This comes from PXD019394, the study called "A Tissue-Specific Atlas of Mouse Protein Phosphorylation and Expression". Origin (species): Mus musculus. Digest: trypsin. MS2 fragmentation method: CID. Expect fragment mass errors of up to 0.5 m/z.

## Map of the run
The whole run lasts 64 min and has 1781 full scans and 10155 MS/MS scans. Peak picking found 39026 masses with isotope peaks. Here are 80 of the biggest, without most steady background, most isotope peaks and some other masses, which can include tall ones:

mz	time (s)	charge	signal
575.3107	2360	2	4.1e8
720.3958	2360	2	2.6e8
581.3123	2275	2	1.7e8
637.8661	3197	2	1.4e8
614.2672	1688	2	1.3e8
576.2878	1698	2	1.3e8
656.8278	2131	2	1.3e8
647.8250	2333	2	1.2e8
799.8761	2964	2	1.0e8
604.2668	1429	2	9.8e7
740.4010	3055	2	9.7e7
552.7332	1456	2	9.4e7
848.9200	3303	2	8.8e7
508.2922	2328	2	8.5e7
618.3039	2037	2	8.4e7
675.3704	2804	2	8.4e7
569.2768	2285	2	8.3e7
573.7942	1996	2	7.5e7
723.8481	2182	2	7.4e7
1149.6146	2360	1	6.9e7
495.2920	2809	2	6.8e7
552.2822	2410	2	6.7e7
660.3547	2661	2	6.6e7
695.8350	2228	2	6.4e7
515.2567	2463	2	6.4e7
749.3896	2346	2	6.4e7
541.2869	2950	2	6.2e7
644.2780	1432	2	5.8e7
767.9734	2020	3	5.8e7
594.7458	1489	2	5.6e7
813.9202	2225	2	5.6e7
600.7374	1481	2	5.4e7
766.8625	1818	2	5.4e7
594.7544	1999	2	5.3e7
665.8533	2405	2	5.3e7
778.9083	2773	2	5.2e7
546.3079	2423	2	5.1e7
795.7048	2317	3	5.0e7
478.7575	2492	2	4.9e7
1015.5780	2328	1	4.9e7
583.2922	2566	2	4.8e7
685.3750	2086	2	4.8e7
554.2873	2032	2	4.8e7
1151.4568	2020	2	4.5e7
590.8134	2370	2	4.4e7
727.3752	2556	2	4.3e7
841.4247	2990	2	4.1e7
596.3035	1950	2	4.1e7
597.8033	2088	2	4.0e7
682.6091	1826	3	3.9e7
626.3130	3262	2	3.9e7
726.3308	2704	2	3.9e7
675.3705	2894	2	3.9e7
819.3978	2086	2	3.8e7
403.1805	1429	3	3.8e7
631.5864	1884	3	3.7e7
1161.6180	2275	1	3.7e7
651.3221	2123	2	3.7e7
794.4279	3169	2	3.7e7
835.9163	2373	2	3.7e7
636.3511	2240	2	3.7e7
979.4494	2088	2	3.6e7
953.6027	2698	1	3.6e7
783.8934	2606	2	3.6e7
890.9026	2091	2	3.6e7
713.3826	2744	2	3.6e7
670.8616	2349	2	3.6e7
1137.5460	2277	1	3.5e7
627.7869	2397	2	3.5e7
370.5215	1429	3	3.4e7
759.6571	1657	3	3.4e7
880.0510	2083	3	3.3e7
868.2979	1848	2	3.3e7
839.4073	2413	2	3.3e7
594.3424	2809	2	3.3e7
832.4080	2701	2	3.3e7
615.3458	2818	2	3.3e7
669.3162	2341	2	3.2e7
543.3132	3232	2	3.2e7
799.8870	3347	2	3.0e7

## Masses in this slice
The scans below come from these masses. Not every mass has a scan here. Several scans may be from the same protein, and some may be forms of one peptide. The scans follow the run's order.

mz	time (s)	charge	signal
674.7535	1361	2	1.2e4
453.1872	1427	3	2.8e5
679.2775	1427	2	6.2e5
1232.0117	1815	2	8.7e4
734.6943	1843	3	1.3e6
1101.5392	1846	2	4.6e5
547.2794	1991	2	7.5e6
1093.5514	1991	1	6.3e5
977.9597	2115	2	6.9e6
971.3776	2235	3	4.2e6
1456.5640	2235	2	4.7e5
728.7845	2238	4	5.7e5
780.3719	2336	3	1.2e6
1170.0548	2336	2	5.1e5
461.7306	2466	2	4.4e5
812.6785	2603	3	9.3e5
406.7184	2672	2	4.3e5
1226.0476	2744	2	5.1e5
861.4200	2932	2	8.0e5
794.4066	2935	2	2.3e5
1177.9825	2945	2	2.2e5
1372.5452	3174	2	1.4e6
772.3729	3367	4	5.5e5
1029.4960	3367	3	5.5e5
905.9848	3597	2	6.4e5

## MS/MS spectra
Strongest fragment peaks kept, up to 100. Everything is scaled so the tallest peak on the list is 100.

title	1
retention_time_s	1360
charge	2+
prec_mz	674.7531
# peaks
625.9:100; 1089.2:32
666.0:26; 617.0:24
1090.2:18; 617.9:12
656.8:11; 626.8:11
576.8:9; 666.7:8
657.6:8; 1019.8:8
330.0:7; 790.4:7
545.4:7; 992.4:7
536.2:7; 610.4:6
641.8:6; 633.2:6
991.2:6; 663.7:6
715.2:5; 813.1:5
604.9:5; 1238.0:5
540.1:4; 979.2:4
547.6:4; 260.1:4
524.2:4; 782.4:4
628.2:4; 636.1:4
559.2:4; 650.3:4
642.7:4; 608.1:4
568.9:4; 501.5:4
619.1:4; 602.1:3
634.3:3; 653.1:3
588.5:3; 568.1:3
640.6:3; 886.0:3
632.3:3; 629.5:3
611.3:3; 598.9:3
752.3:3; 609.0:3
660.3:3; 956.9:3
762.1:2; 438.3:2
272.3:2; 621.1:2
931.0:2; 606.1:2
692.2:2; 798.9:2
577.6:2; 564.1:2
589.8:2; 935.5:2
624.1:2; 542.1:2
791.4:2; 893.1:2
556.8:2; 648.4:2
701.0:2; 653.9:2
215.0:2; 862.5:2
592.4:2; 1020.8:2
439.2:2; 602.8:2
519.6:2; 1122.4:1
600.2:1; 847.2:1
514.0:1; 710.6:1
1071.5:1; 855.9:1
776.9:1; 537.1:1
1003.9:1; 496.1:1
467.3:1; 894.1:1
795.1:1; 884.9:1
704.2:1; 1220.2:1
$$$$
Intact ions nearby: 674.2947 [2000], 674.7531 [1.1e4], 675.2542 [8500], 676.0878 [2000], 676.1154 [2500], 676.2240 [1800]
Explained peaks:
- y2 +PR, 272.3
- y4 +PS(ph), 536.2
- y6 +SS(ph), 790.4
- y8 +SD, 992.4
- y9 +P, 1089.2
- b2 +MK, 260.1
- b5 +PSD, 559.2
- y4-H3PO4, 438.3
- y6-H3PO4, 692.2
- y9-H3PO4, 991.2
- b6-H2O, 628.2
- b7-H3PO4, 715.2
- p-H3PO4 2+, 625.9
- p-H2O 2+, 666.0
- y4 isotope, 537.1
- y6 isotope, 791.4
- y9 isotope, 1090.2
Peptide call: MKPSDSS(ph)PS(ph)PR - high; or MKPSDS(ph)SPS(ph)PR - very low
Same sequence; the site is what is uncertain.
Source protein: Probable pleckstrin homology domain-containing family N member 1 (Plekhn1, Q8C886)

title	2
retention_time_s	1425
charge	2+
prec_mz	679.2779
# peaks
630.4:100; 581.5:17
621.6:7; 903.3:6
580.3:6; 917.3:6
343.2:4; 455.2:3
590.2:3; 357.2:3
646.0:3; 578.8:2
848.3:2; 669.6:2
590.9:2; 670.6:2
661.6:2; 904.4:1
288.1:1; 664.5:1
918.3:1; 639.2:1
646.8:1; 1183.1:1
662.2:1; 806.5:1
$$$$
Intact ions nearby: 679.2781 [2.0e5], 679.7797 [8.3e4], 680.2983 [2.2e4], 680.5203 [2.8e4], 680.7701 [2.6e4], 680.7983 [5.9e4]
Explained peaks:
- y3 +PAR, 343.2
- y8, 903.3
- b2 +MR, 288.1
- b3 +S(ph), 455.2
- b7, 848.3
- y6-H3PO4, 580.3
- b3-H3PO4, 357.2
- b5-H2O, 662.2
- b8-H3PO4, 917.3
- p-H3PO4 2+, 630.4
- y8 isotope, 904.4
- b8-H3PO4 isotope, 918.3
Peptide call: MRS(ph)PQPAS(ph)PAR - very high
Source protein: Isoform 2 of Synaptopodin (Synpo, Q8CC35-2) (or a close relative)

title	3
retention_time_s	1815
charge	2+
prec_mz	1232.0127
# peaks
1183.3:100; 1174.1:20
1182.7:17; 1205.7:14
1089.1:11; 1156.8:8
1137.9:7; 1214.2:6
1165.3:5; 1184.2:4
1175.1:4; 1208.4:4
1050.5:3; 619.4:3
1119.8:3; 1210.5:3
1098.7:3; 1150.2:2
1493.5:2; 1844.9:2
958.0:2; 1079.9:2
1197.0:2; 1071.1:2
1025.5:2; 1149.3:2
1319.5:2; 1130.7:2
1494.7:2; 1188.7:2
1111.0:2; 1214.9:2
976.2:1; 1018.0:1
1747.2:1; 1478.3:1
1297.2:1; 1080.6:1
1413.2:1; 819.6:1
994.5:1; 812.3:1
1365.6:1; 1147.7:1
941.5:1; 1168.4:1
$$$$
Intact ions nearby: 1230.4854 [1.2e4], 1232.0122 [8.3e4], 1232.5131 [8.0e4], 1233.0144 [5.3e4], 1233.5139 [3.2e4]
Explained peaks:
- y6, 619.4
- y11, 1050.5
- b10, 1098.7
- b18, 1844.9
- y22-H3PO4 2+, 1089.1
- b11-NH3, 1210.5
- p-H3PO4 2+, 1183.3
Peptide call: STPES(ph)GESDKESVGSSSLGNEGSR - moderate; or STPESGES(ph)DKESVGSSSLGNEGSR - very low; or ST(ph)PESGESDKESVGSSSLGNEGSR - very low
Same sequence; the site is what is uncertain.
Source protein: OTU domain-containing protein 7B (Otud7b, B2RUR8)

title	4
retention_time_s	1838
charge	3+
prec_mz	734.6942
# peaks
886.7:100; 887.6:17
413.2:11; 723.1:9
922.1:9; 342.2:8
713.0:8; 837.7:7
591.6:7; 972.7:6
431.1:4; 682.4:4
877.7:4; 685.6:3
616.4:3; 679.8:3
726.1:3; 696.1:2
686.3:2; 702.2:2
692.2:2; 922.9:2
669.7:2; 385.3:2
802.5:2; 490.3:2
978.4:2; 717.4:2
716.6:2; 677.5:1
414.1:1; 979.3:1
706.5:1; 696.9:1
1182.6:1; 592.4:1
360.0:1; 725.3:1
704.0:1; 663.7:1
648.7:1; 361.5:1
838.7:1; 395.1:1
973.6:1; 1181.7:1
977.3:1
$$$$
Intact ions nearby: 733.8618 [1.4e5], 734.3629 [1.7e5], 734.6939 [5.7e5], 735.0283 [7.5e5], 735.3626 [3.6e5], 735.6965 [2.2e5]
Explained peaks:
- y11 2+, 616.4
- y17 2+, 886.7
- y17 3+, 591.6
- y18 2+ +A, 922.1
- y19 2+ +T, 972.7
- b4, 431.1
- y17-H3PO4 2+, 837.7
- y17-H2O 2+, 877.7
- b3-H2O, 342.2
- b4-H2O, 413.2
- p-H3PO4 3+, 702.2
- b4-H2O isotope, 414.1
Peptide call: (ac)-SETAPAETAAPAPVEKS(ph)PAKK - high
Source protein: Histone H1.5 (H1-5, P43276)

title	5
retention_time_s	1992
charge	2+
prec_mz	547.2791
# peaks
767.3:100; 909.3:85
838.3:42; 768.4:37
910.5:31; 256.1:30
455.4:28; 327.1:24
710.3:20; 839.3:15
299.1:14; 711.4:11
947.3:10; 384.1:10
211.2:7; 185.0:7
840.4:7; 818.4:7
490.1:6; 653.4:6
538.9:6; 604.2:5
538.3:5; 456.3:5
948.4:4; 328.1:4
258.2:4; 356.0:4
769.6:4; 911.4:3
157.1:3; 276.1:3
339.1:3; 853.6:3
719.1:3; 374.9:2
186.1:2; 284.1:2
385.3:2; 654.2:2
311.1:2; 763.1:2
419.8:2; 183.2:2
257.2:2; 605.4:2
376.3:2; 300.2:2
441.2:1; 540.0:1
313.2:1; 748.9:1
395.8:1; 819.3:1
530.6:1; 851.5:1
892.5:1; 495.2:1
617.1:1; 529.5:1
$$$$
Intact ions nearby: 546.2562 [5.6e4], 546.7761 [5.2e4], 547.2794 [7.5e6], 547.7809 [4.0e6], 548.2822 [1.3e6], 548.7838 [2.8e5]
Explained peaks:
- y2 +EK, 276.1
- y4 +DV, 490.1
- y5 +Y, 653.4
- y6 +G, 710.3
- y7 +G, 767.3
- y8 +A, 838.3
- y9 +A, 909.3
- y9 2+, 455.4
- b2 +AL, 185.0
- b3 +A, 256.1
- b4 +A, 327.1
- b5 +G, 384.1
- b7 +GY, 604.2
- b8 +D, 719.1
- b9 +V, 818.4
- b10 +E, 947.3
- a2, 157.1
- a4, 299.1
- p-H2O 2+, 538.3
- b5 isotope, 385.3
- y5 isotope, 654.2
- y6 isotope, 711.4
- y7 isotope, 768.4
- b9 isotope, 819.3
- y8 isotope, 839.3
- y9 isotope, 910.5
- b10 isotope, 948.4
Peptide call: ALAAGGYDVEK - very high
Source protein: Histone H1.5 (H1-5, P43276)

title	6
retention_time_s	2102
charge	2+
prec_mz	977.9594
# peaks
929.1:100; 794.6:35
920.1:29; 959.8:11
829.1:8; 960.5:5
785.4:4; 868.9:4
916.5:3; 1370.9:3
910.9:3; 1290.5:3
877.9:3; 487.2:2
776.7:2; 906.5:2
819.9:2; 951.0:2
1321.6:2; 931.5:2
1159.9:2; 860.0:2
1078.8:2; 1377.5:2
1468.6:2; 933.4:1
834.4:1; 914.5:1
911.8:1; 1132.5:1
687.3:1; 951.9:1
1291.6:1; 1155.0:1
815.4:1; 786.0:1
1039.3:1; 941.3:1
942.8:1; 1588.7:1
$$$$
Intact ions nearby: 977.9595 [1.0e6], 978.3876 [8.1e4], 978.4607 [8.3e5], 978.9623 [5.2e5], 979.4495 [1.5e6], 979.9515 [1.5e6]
Explained peaks:
- y5, 487.2
- y9, 916.5
- y13, 1290.5
- y17 2+, 877.9
- b14, 1468.6
- y16-H3PO4 2+, 785.4
- y17-H3PO4 2+, 829.1
- y17-H2O 2+, 868.9
- b9-H2O, 906.5
- b10-H3PO4, 941.3
- b14-H3PO4, 1370.9
- p-H3PO4 2+, 929.1
- y13 isotope, 1291.6
Peptide call: SLSPLS(ph)GTTDTKAESPAGR - low; or SLS(ph)PLSGTTDTKAESPAGR - low
Same sequence; the site is what is uncertain.
Source protein: MKIAA0670 protein (Acin1, Q80TU6)

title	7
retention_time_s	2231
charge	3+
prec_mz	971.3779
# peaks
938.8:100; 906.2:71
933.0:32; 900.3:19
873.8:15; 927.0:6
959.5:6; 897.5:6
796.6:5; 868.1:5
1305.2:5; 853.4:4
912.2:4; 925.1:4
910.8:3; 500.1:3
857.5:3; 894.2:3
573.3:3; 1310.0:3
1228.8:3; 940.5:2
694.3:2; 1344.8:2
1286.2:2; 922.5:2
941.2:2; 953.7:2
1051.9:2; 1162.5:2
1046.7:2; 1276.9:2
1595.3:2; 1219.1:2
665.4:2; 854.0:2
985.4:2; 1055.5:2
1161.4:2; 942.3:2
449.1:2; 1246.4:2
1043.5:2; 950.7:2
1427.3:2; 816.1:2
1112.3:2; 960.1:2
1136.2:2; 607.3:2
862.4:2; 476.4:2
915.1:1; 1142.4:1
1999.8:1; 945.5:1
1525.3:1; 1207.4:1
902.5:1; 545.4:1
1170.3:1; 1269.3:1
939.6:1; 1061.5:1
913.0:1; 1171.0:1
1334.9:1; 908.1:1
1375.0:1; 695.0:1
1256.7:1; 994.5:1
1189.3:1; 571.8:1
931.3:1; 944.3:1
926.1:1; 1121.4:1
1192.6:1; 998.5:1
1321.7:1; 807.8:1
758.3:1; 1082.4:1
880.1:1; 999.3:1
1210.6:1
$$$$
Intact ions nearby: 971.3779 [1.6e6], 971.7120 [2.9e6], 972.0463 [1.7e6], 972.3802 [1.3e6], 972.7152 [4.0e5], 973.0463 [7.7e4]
Explained peaks:
- y5, 573.3
- y8 +PAR, 897.5
- y14 2+, 694.3
- y16 2+ +GF, 796.6
- y17 2+ +N, 853.4
- y18 2+ +D, 910.8
- y20 2+ +DS(ph), 1051.9
- y23 2+ +DS(ph)S(ph), 1276.9
- y24 2+ +G, 1305.2
- b7, 925.1
- b16-NH3 2+, 906.2
- b18-H3PO4 2+, 959.5
- b24-H2O 2+, 1310.0
- b24-H2O 3+, 873.8
- p-H3PO4 3+, 938.8
- b7 isotope, 926.1
Peptide call: RFGDS(ph)S(ph)DS(ph)DNGFSSAGSTPARPTVEK - high
Source protein: m7GpppN-mRNA hydrolase (Dcp2, Q9CYC6)

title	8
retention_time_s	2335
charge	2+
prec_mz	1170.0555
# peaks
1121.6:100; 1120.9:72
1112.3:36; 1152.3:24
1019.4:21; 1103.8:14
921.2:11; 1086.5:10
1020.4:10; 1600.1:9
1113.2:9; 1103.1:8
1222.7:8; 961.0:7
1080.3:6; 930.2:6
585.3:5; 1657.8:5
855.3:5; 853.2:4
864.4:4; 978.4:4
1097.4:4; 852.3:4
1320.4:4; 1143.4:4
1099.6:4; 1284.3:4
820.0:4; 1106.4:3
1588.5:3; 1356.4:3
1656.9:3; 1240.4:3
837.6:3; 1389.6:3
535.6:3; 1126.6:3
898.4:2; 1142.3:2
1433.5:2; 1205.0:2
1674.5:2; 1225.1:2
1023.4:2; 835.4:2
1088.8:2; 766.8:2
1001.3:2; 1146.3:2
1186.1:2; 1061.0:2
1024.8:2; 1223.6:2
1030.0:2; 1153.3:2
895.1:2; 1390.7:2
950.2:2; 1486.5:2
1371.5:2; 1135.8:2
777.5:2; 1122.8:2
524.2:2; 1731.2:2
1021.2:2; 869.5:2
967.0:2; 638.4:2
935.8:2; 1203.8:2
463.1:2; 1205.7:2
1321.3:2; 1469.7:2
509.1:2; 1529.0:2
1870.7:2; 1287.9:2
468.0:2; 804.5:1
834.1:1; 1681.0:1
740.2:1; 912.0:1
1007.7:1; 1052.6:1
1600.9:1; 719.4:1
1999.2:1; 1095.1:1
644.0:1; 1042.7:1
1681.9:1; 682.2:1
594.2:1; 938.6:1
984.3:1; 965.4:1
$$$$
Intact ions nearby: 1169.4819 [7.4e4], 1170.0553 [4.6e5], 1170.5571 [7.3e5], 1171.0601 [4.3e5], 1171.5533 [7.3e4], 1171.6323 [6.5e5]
Explained peaks:
- y8, 835.4
- y10 +PS, 1019.4
- y17, 1656.9
- y18 2+ +A, 864.4
- y19 2+ +L, 921.2
- y20 2+ +D, 978.4
- y22 2+ +SE, 1086.5
- b9, 950.2
- b13, 1320.4
- b6-H3PO4, 585.3
- b9-H3PO4, 852.3
- b13-H3PO4, 1222.7
- b17-H2O, 1674.5
- a11, 1106.4
- p-H3PO4 2+, 1120.9
- y10 isotope, 1020.4
- b13-H3PO4 isotope, 1223.6
- b13 isotope, 1321.3
Peptide call: S(ph)SEDLAGPLPSSVPSSTTSSKPK - high; or SS(ph)EDLAGPLPSSVPSSTTSSKPK - very low
Same sequence; the site is what is uncertain.
Source protein: SH2B adapter protein 1 (Sh2b1, Q91ZM2)

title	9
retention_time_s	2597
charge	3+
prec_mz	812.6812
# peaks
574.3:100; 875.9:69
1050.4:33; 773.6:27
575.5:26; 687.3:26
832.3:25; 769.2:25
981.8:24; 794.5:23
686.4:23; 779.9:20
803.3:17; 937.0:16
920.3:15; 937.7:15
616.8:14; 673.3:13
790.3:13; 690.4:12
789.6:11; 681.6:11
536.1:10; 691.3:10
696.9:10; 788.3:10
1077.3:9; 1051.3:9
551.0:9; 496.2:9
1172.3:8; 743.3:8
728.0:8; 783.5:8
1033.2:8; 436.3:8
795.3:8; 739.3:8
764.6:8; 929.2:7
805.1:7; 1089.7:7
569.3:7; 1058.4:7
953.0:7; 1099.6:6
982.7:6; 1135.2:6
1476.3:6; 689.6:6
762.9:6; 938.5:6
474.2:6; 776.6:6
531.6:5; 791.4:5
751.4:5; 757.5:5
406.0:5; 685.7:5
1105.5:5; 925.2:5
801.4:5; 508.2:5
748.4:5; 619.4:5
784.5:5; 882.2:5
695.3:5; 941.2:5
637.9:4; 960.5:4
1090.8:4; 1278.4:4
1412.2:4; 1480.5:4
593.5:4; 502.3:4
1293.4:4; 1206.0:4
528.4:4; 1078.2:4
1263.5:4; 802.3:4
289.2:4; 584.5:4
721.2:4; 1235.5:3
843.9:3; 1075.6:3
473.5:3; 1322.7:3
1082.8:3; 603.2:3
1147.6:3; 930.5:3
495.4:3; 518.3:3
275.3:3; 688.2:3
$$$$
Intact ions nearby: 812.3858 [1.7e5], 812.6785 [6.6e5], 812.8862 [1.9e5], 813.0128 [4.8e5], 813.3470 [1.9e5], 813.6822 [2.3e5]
Explained peaks: none made
Peptide call: unassigned

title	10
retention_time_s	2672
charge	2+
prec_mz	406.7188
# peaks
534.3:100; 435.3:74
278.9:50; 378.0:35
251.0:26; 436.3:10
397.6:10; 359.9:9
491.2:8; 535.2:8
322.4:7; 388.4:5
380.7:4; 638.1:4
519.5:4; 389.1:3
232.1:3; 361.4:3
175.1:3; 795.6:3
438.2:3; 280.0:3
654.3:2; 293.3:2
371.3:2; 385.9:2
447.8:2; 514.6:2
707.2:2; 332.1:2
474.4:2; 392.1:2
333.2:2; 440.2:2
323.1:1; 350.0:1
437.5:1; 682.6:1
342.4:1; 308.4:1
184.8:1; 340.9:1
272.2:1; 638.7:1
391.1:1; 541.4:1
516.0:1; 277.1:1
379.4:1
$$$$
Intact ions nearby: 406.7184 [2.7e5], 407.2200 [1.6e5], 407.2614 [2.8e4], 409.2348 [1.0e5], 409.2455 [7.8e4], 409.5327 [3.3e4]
Explained peaks:
- p-H2O 2+, 397.6
Peptide call: SSPAPTPR - high
Source protein: Uncharacterized protein (Q3USU0)

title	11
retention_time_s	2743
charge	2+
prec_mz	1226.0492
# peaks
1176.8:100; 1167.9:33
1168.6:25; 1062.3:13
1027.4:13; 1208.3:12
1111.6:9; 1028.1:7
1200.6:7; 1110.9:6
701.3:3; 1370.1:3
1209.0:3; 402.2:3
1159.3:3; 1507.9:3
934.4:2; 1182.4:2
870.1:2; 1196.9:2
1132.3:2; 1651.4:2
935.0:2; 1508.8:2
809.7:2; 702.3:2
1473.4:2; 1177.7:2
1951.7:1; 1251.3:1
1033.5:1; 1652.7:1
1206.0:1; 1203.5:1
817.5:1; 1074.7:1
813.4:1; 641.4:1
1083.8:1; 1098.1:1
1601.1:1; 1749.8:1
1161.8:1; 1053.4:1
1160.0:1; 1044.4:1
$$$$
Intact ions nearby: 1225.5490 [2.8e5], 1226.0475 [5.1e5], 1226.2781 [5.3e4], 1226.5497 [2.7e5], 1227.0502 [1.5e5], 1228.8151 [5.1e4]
Explained peaks:
- y3 +NLR, 402.2
- y6 +PSD, 701.3
- y10, 1200.6
- y15 2+, 870.1
- y16 2+ +E, 934.4
- y18 2+ +GE, 1027.4
- y19 2+ +S(ph), 1110.9
- y20 2+ +D, 1168.6
- b15, 1749.8
- y10-H2O, 1182.4
- y13-H2O, 1507.9
- y19-H3PO4 2+, 1062.3
- p-H3PO4 2+, 1176.8
- y6 isotope, 702.3
Peptide call: NDS(ph)GEENVPLDLTREPSDNLR as its M+1 isotope - low; or N(deam)DS(ph)GEENVPLDLTREPSDNLR - very low; or NDS(ph)GEEN(deam)VPLDLTREPSDNLR - very low
A deamidated peptide is hard to tell from a heavier isotope of the unmodified one.
Source protein: Rapamycin-insensitive companion of mTOR (Rictor, Q6QI06)

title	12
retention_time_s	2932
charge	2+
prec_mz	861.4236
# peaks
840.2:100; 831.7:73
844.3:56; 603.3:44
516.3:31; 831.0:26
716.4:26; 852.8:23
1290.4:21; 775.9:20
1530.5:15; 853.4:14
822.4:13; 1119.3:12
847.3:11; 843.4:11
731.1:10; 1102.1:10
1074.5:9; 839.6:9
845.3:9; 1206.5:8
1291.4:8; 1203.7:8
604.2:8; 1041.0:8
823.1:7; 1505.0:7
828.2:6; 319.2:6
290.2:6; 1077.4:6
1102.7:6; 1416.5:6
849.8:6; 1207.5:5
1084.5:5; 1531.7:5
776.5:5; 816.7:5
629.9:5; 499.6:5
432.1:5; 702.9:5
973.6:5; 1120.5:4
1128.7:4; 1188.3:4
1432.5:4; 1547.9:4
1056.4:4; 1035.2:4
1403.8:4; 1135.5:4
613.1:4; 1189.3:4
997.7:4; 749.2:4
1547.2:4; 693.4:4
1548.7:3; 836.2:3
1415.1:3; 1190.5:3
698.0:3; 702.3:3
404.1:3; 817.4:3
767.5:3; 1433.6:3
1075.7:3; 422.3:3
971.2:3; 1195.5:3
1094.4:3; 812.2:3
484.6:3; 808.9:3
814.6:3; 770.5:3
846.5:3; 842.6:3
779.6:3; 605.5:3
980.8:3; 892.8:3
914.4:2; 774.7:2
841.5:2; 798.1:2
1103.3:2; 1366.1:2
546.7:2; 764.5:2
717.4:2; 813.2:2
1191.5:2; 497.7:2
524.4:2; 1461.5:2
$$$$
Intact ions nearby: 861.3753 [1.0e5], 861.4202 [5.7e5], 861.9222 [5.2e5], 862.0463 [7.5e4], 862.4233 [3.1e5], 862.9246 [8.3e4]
Explained peaks:
- y2 +DR, 290.2
- y4 +PE, 516.3
- y5 +S, 603.3
- y6 +L, 716.4
- y7 +K, 844.3
- y8 +E, 973.6
- y9 +T, 1074.5
- y10 +E, 1203.7
- y11 +S, 1290.4
- y12 +L, 1403.8
- y13 2+ +F, 775.9
- b2 +(carb)-QF, 319.2
- b3 +L, 432.1
- b6 +SET, 749.2
- b9 +EKL, 1119.3
- b10 +S, 1206.5
- b12 +PE, 1432.5
- b13 +D, 1547.9
- b6-H2O, 731.1
- b13-NH3, 1530.5
- a3, 404.1
- p-NH3 2+, 853.4
- y5 isotope, 604.2
- y6 isotope, 717.4
- y7 isotope, 845.3
- b10 isotope, 1207.5
- y11 isotope, 1291.4
- b12 isotope, 1433.6
- b13 isotope, 1548.7
Peptide call: (carb)-QFLSETEKLSPEDR - high
Source protein: Ubiquitin carboxyl-terminal hydrolase isozyme L1 (Uchl1, Q9R0P9)

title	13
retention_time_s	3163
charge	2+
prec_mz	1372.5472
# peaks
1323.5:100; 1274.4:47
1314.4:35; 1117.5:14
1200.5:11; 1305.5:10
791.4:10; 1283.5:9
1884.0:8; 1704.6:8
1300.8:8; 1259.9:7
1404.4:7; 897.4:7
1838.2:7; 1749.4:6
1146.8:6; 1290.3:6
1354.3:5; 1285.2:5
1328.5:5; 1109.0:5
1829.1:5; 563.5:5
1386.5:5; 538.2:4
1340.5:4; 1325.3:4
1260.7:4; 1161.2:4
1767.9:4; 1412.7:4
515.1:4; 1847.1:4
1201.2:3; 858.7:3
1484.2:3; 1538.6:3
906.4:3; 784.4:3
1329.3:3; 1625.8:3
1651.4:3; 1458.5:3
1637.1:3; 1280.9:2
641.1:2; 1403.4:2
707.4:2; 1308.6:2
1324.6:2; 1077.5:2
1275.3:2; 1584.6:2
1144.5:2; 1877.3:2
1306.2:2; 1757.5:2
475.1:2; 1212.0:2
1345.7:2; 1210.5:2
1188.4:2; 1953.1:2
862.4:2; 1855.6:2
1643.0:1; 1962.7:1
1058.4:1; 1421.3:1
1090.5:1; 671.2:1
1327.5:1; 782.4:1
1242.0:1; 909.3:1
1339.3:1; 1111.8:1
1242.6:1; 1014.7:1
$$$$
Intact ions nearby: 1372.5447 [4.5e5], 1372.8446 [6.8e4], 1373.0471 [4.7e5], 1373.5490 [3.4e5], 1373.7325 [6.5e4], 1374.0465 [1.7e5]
Explained peaks:
- y5, 515.1
- y7 +FE, 791.4
- y8 +D, 906.4
- y10 +S(ph)D, 1188.4
- y12 +SE, 1404.4
- b8, 897.4
- b11 +FT(ph)D, 1340.5
- y10-H3PO4, 1090.5
- y12-H2O, 1386.5
- y15-H3PO4, 1749.4
- y20-H3PO4 2+, 1117.5
- b6-H2O, 707.4
- b11-H3PO4, 1242.6
- b13-H3PO4, 1458.5
- b13-H2O, 1538.6
- b14-H3PO4, 1625.8
- b16-H3PO4, 1855.6
- p-H3PO4 2+, 1323.5
Peptide call: LLWKPSGDFT(ph)DSES(ph)DDFEEPGGR - low; or LLWKPSGDFTDS(ph)ES(ph)DDFEEPGGR - very low; or LLWKPS(ph)GDFTDSES(ph)DDFEEPGGR - very low
Same sequence; the site is what is uncertain.
Source protein: Glycerol-3-phosphate acyltransferase 2, mitochondrial (Gpat2, Q14DK4)

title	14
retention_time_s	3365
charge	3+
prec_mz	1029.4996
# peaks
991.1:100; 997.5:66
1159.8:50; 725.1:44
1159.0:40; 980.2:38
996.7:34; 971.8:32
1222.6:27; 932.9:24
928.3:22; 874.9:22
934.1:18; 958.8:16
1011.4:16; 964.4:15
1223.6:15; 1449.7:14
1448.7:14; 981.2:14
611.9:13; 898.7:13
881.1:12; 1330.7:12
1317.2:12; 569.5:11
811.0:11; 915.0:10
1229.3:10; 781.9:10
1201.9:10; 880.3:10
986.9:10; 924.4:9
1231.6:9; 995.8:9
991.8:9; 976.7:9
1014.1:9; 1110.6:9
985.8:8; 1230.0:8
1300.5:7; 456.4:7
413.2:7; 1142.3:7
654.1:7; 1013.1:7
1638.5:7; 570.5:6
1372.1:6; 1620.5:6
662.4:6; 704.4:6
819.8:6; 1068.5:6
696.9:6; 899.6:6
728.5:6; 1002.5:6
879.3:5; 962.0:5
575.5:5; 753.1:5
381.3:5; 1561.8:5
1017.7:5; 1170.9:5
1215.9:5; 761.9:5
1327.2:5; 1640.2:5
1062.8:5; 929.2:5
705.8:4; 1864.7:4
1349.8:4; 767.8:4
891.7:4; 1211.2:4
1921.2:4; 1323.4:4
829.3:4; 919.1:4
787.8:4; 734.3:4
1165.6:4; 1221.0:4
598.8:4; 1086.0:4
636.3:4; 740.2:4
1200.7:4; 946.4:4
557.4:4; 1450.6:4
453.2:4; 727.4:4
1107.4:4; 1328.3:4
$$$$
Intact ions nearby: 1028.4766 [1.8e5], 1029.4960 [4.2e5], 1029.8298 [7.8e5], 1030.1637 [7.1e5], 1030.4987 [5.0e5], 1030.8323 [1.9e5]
Explained peaks:
- y5, 569.5
- y9, 1011.4
- y10 +G, 1068.5
- y12 +PG, 1222.6
- y12 2+, 611.9
- y14 +PE, 1448.7
- y14 2+, 725.1
- y15 +L, 1561.8
- y15 2+, 781.9
- y18 2+ +S(ph)PT, 964.4
- y20 2+ +RH, 1110.6
- y21 2+ +P, 1159.0
- b16, 1638.5
- b18 +PE, 1864.7
- b18 2+, 932.9
- b29 3+, 971.8
- b12-H2O, 1142.3
- b13-H3PO4, 1229.3
- b28-H3PO4 2+, 1372.1
- y17 2+ or y8-H2O, 880.3
- b18-NH3 2+ or b18-H2O 2+, 924.4
- p-H3PO4 3+, 996.7
- y12 isotope, 1223.6
- y14 isotope, 1449.7
Peptide call: S(ph)SGGGAATTPRHS(ph)PTLPEPGGLSLELPLAR - moderate; or SS(ph)GGGAATTPRHS(ph)PTLPEPGGLSLELPLAR - very low; or S(ph)SGGGAATTPRHSPT(ph)LPEPGGLSLELPLAR - very low
Same sequence; the site is what is uncertain.
Source protein: RNA-binding protein MEX3D (Mex3d, Q3UE17)

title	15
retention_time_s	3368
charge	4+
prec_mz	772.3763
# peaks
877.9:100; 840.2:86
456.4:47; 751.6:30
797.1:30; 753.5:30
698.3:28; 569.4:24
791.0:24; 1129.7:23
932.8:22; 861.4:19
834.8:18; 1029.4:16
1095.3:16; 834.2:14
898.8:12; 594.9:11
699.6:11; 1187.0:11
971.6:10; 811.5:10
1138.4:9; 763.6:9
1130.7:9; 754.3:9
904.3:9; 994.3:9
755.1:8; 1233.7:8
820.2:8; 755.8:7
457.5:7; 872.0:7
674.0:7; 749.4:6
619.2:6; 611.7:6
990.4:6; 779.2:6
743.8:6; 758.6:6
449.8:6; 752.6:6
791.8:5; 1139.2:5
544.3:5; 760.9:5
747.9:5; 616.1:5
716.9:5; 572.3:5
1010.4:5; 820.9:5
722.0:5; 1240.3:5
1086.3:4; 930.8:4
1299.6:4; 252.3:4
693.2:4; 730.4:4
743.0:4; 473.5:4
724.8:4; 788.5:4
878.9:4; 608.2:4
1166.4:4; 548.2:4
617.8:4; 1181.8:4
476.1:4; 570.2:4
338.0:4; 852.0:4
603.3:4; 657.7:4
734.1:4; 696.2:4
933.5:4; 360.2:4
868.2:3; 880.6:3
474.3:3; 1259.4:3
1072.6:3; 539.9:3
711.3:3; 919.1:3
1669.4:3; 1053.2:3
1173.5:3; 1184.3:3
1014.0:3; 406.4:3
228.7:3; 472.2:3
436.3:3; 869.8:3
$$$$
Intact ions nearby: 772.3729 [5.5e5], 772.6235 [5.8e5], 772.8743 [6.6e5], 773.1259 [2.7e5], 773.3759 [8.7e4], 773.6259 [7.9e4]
Explained peaks:
- y4, 456.4
- y5 +L, 569.4
- y6 +E, 698.3
- y7 +L, 811.5
- y8 +S, 898.8
- b15 2+, 763.6
- b22 2+, 1095.3
- b23 2+ +S, 1138.4
- b24 3+ +L, 797.1
- b25 3+ +E, 840.2
- b26 3+ +L, 877.9
- b29 3+ +PLA, 971.6
- b21-H2O 2+, 1029.4
- b23-H2O 2+, 1129.7
- b18 2+ or b19-H3PO4 2+, 932.8
- y4 isotope, 457.5
Peptide call: S(ph)SGGGAATTPRHS(ph)PTLPEPGGLSLELPLAR - very low; or SS(ph)GGGAATTPRHS(ph)PTLPEPGGLSLELPLAR - very low; or SSGGGAATTPRHS(ph)PT(ph)LPEPGGLSLELPLAR - very low; or S(ph)SGGGAATTPRHSPT(ph)LPEPGGLSLELPLAR - very low
Same sequence; the site is what is uncertain.
Source protein: RNA-binding protein MEX3D (Mex3d, Q3UE17), if the peptide is right

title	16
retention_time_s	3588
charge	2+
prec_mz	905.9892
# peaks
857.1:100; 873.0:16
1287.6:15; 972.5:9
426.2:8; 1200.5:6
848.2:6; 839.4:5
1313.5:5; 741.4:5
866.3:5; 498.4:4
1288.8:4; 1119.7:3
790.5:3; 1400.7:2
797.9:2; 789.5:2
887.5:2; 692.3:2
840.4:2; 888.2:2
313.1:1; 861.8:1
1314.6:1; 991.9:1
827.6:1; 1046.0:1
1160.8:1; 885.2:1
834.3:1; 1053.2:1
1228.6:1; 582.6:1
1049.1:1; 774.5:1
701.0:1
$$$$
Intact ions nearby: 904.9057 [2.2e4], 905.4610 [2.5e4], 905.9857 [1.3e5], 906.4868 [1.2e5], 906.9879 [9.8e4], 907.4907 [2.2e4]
Explained peaks:
- y4, 498.4
- y6 +YL, 774.5
- y8 +PT, 972.5
- y9 +F, 1119.7
- y11 +PA, 1287.6
- y12 +L, 1400.7
- b7, 839.4
- b10 +PTY, 1200.5
- b11 +L, 1313.5
- b3-H3PO4, 313.1
- b4-H3PO4, 426.2
- b7-H3PO4, 741.4
- p-H3PO4 2+, 857.1
- b7 isotope, 840.4
- b11 isotope, 1314.6
Peptide call: SRS(ph)LPAFPTYLPLIR - low; or S(ph)RSLPAFPTYLPLIR - low
Same sequence; the site is what is uncertain.
Source protein: Lysosomal-trafficking regulator (Lyst, P97412)

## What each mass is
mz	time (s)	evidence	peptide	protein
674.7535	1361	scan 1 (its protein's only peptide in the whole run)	MKPSDSS(ph)PS(ph)PR (site uncertain)	Plekhn1 (rests on one peptide)
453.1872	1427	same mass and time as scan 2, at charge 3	MRS(ph)PQPAS(ph)PAR	Synpo (or a close relative)
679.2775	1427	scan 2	MRS(ph)PQPAS(ph)PAR	Synpo (or a close relative)
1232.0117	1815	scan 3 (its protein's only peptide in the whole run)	STPES(ph)GESDKESVGSSSLGNEGSR (site uncertain)	Otud7b (rests on one peptide)
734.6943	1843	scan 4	(ac)-SETAPAETAAPAPVEKS(ph)PAKK	H1-5
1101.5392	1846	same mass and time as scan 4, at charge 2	(ac)-SETAPAETAAPAPVEKS(ph)PAKK	H1-5
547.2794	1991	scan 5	ALAAGGYDVEK	H1-5
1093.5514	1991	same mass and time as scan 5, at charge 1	ALAAGGYDVEK	H1-5
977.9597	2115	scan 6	SLSPLS(ph)GTTDTKAESPAGR (site uncertain)	Acin1
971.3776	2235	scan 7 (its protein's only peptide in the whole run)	RFGDS(ph)S(ph)DS(ph)DNGFSSAGSTPARPTVEK	Dcp2 (rests on one peptide)
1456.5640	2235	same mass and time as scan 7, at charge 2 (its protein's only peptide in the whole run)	RFGDS(ph)S(ph)DS(ph)DNGFSSAGSTPARPTVEK	Dcp2 (rests on one peptide)
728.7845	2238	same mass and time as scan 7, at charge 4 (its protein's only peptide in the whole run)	RFGDS(ph)S(ph)DS(ph)DNGFSSAGSTPARPTVEK	Dcp2 (rests on one peptide)
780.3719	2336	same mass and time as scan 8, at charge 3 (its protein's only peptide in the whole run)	S(ph)SEDLAGPLPSSVPSSTTSSKPK (site uncertain)	Sh2b1 (rests on one peptide)
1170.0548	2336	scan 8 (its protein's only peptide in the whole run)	S(ph)SEDLAGPLPSSVPSSTTSSKPK (site uncertain)	Sh2b1 (rests on one peptide)
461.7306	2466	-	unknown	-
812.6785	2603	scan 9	unknown	-
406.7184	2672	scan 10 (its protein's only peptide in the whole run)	SSPAPTPR	Uncharacterized protein (Q3USU0) (rests on one peptide)
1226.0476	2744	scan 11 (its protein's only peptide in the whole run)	NDS(ph)GEENVPLDLTREPSDNLR as its M+1 isotope (uncertain)	Rictor (rests on one peptide)
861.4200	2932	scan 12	(carb)-QFLSETEKLSPEDR	Uchl1
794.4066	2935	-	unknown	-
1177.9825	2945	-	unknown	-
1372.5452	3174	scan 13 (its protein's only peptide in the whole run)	LLWKPSGDFT(ph)DSES(ph)DDFEEPGGR (site uncertain)	Gpat2 (rests on one peptide)
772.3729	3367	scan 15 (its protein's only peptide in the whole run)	S(ph)SGGGAATTPRHS(ph)PTLPEPGGLSLELPLAR (only a guess)	Mex3d, if the peptide is right (rests on one peptide)
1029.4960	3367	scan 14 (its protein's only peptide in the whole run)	S(ph)SGGGAATTPRHS(ph)PTLPEPGGLSLELPLAR (site uncertain)	Mex3d (rests on one peptide)
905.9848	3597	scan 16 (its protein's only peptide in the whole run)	SRS(ph)LPAFPTYLPLIR (site uncertain)	Lyst (rests on one peptide)

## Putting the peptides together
- Scans 4 and 5: 2 peptides of Histone H1.5 (H1-5, P43276). These scans cover residues 2-22 and 65-75 of its 223 residues.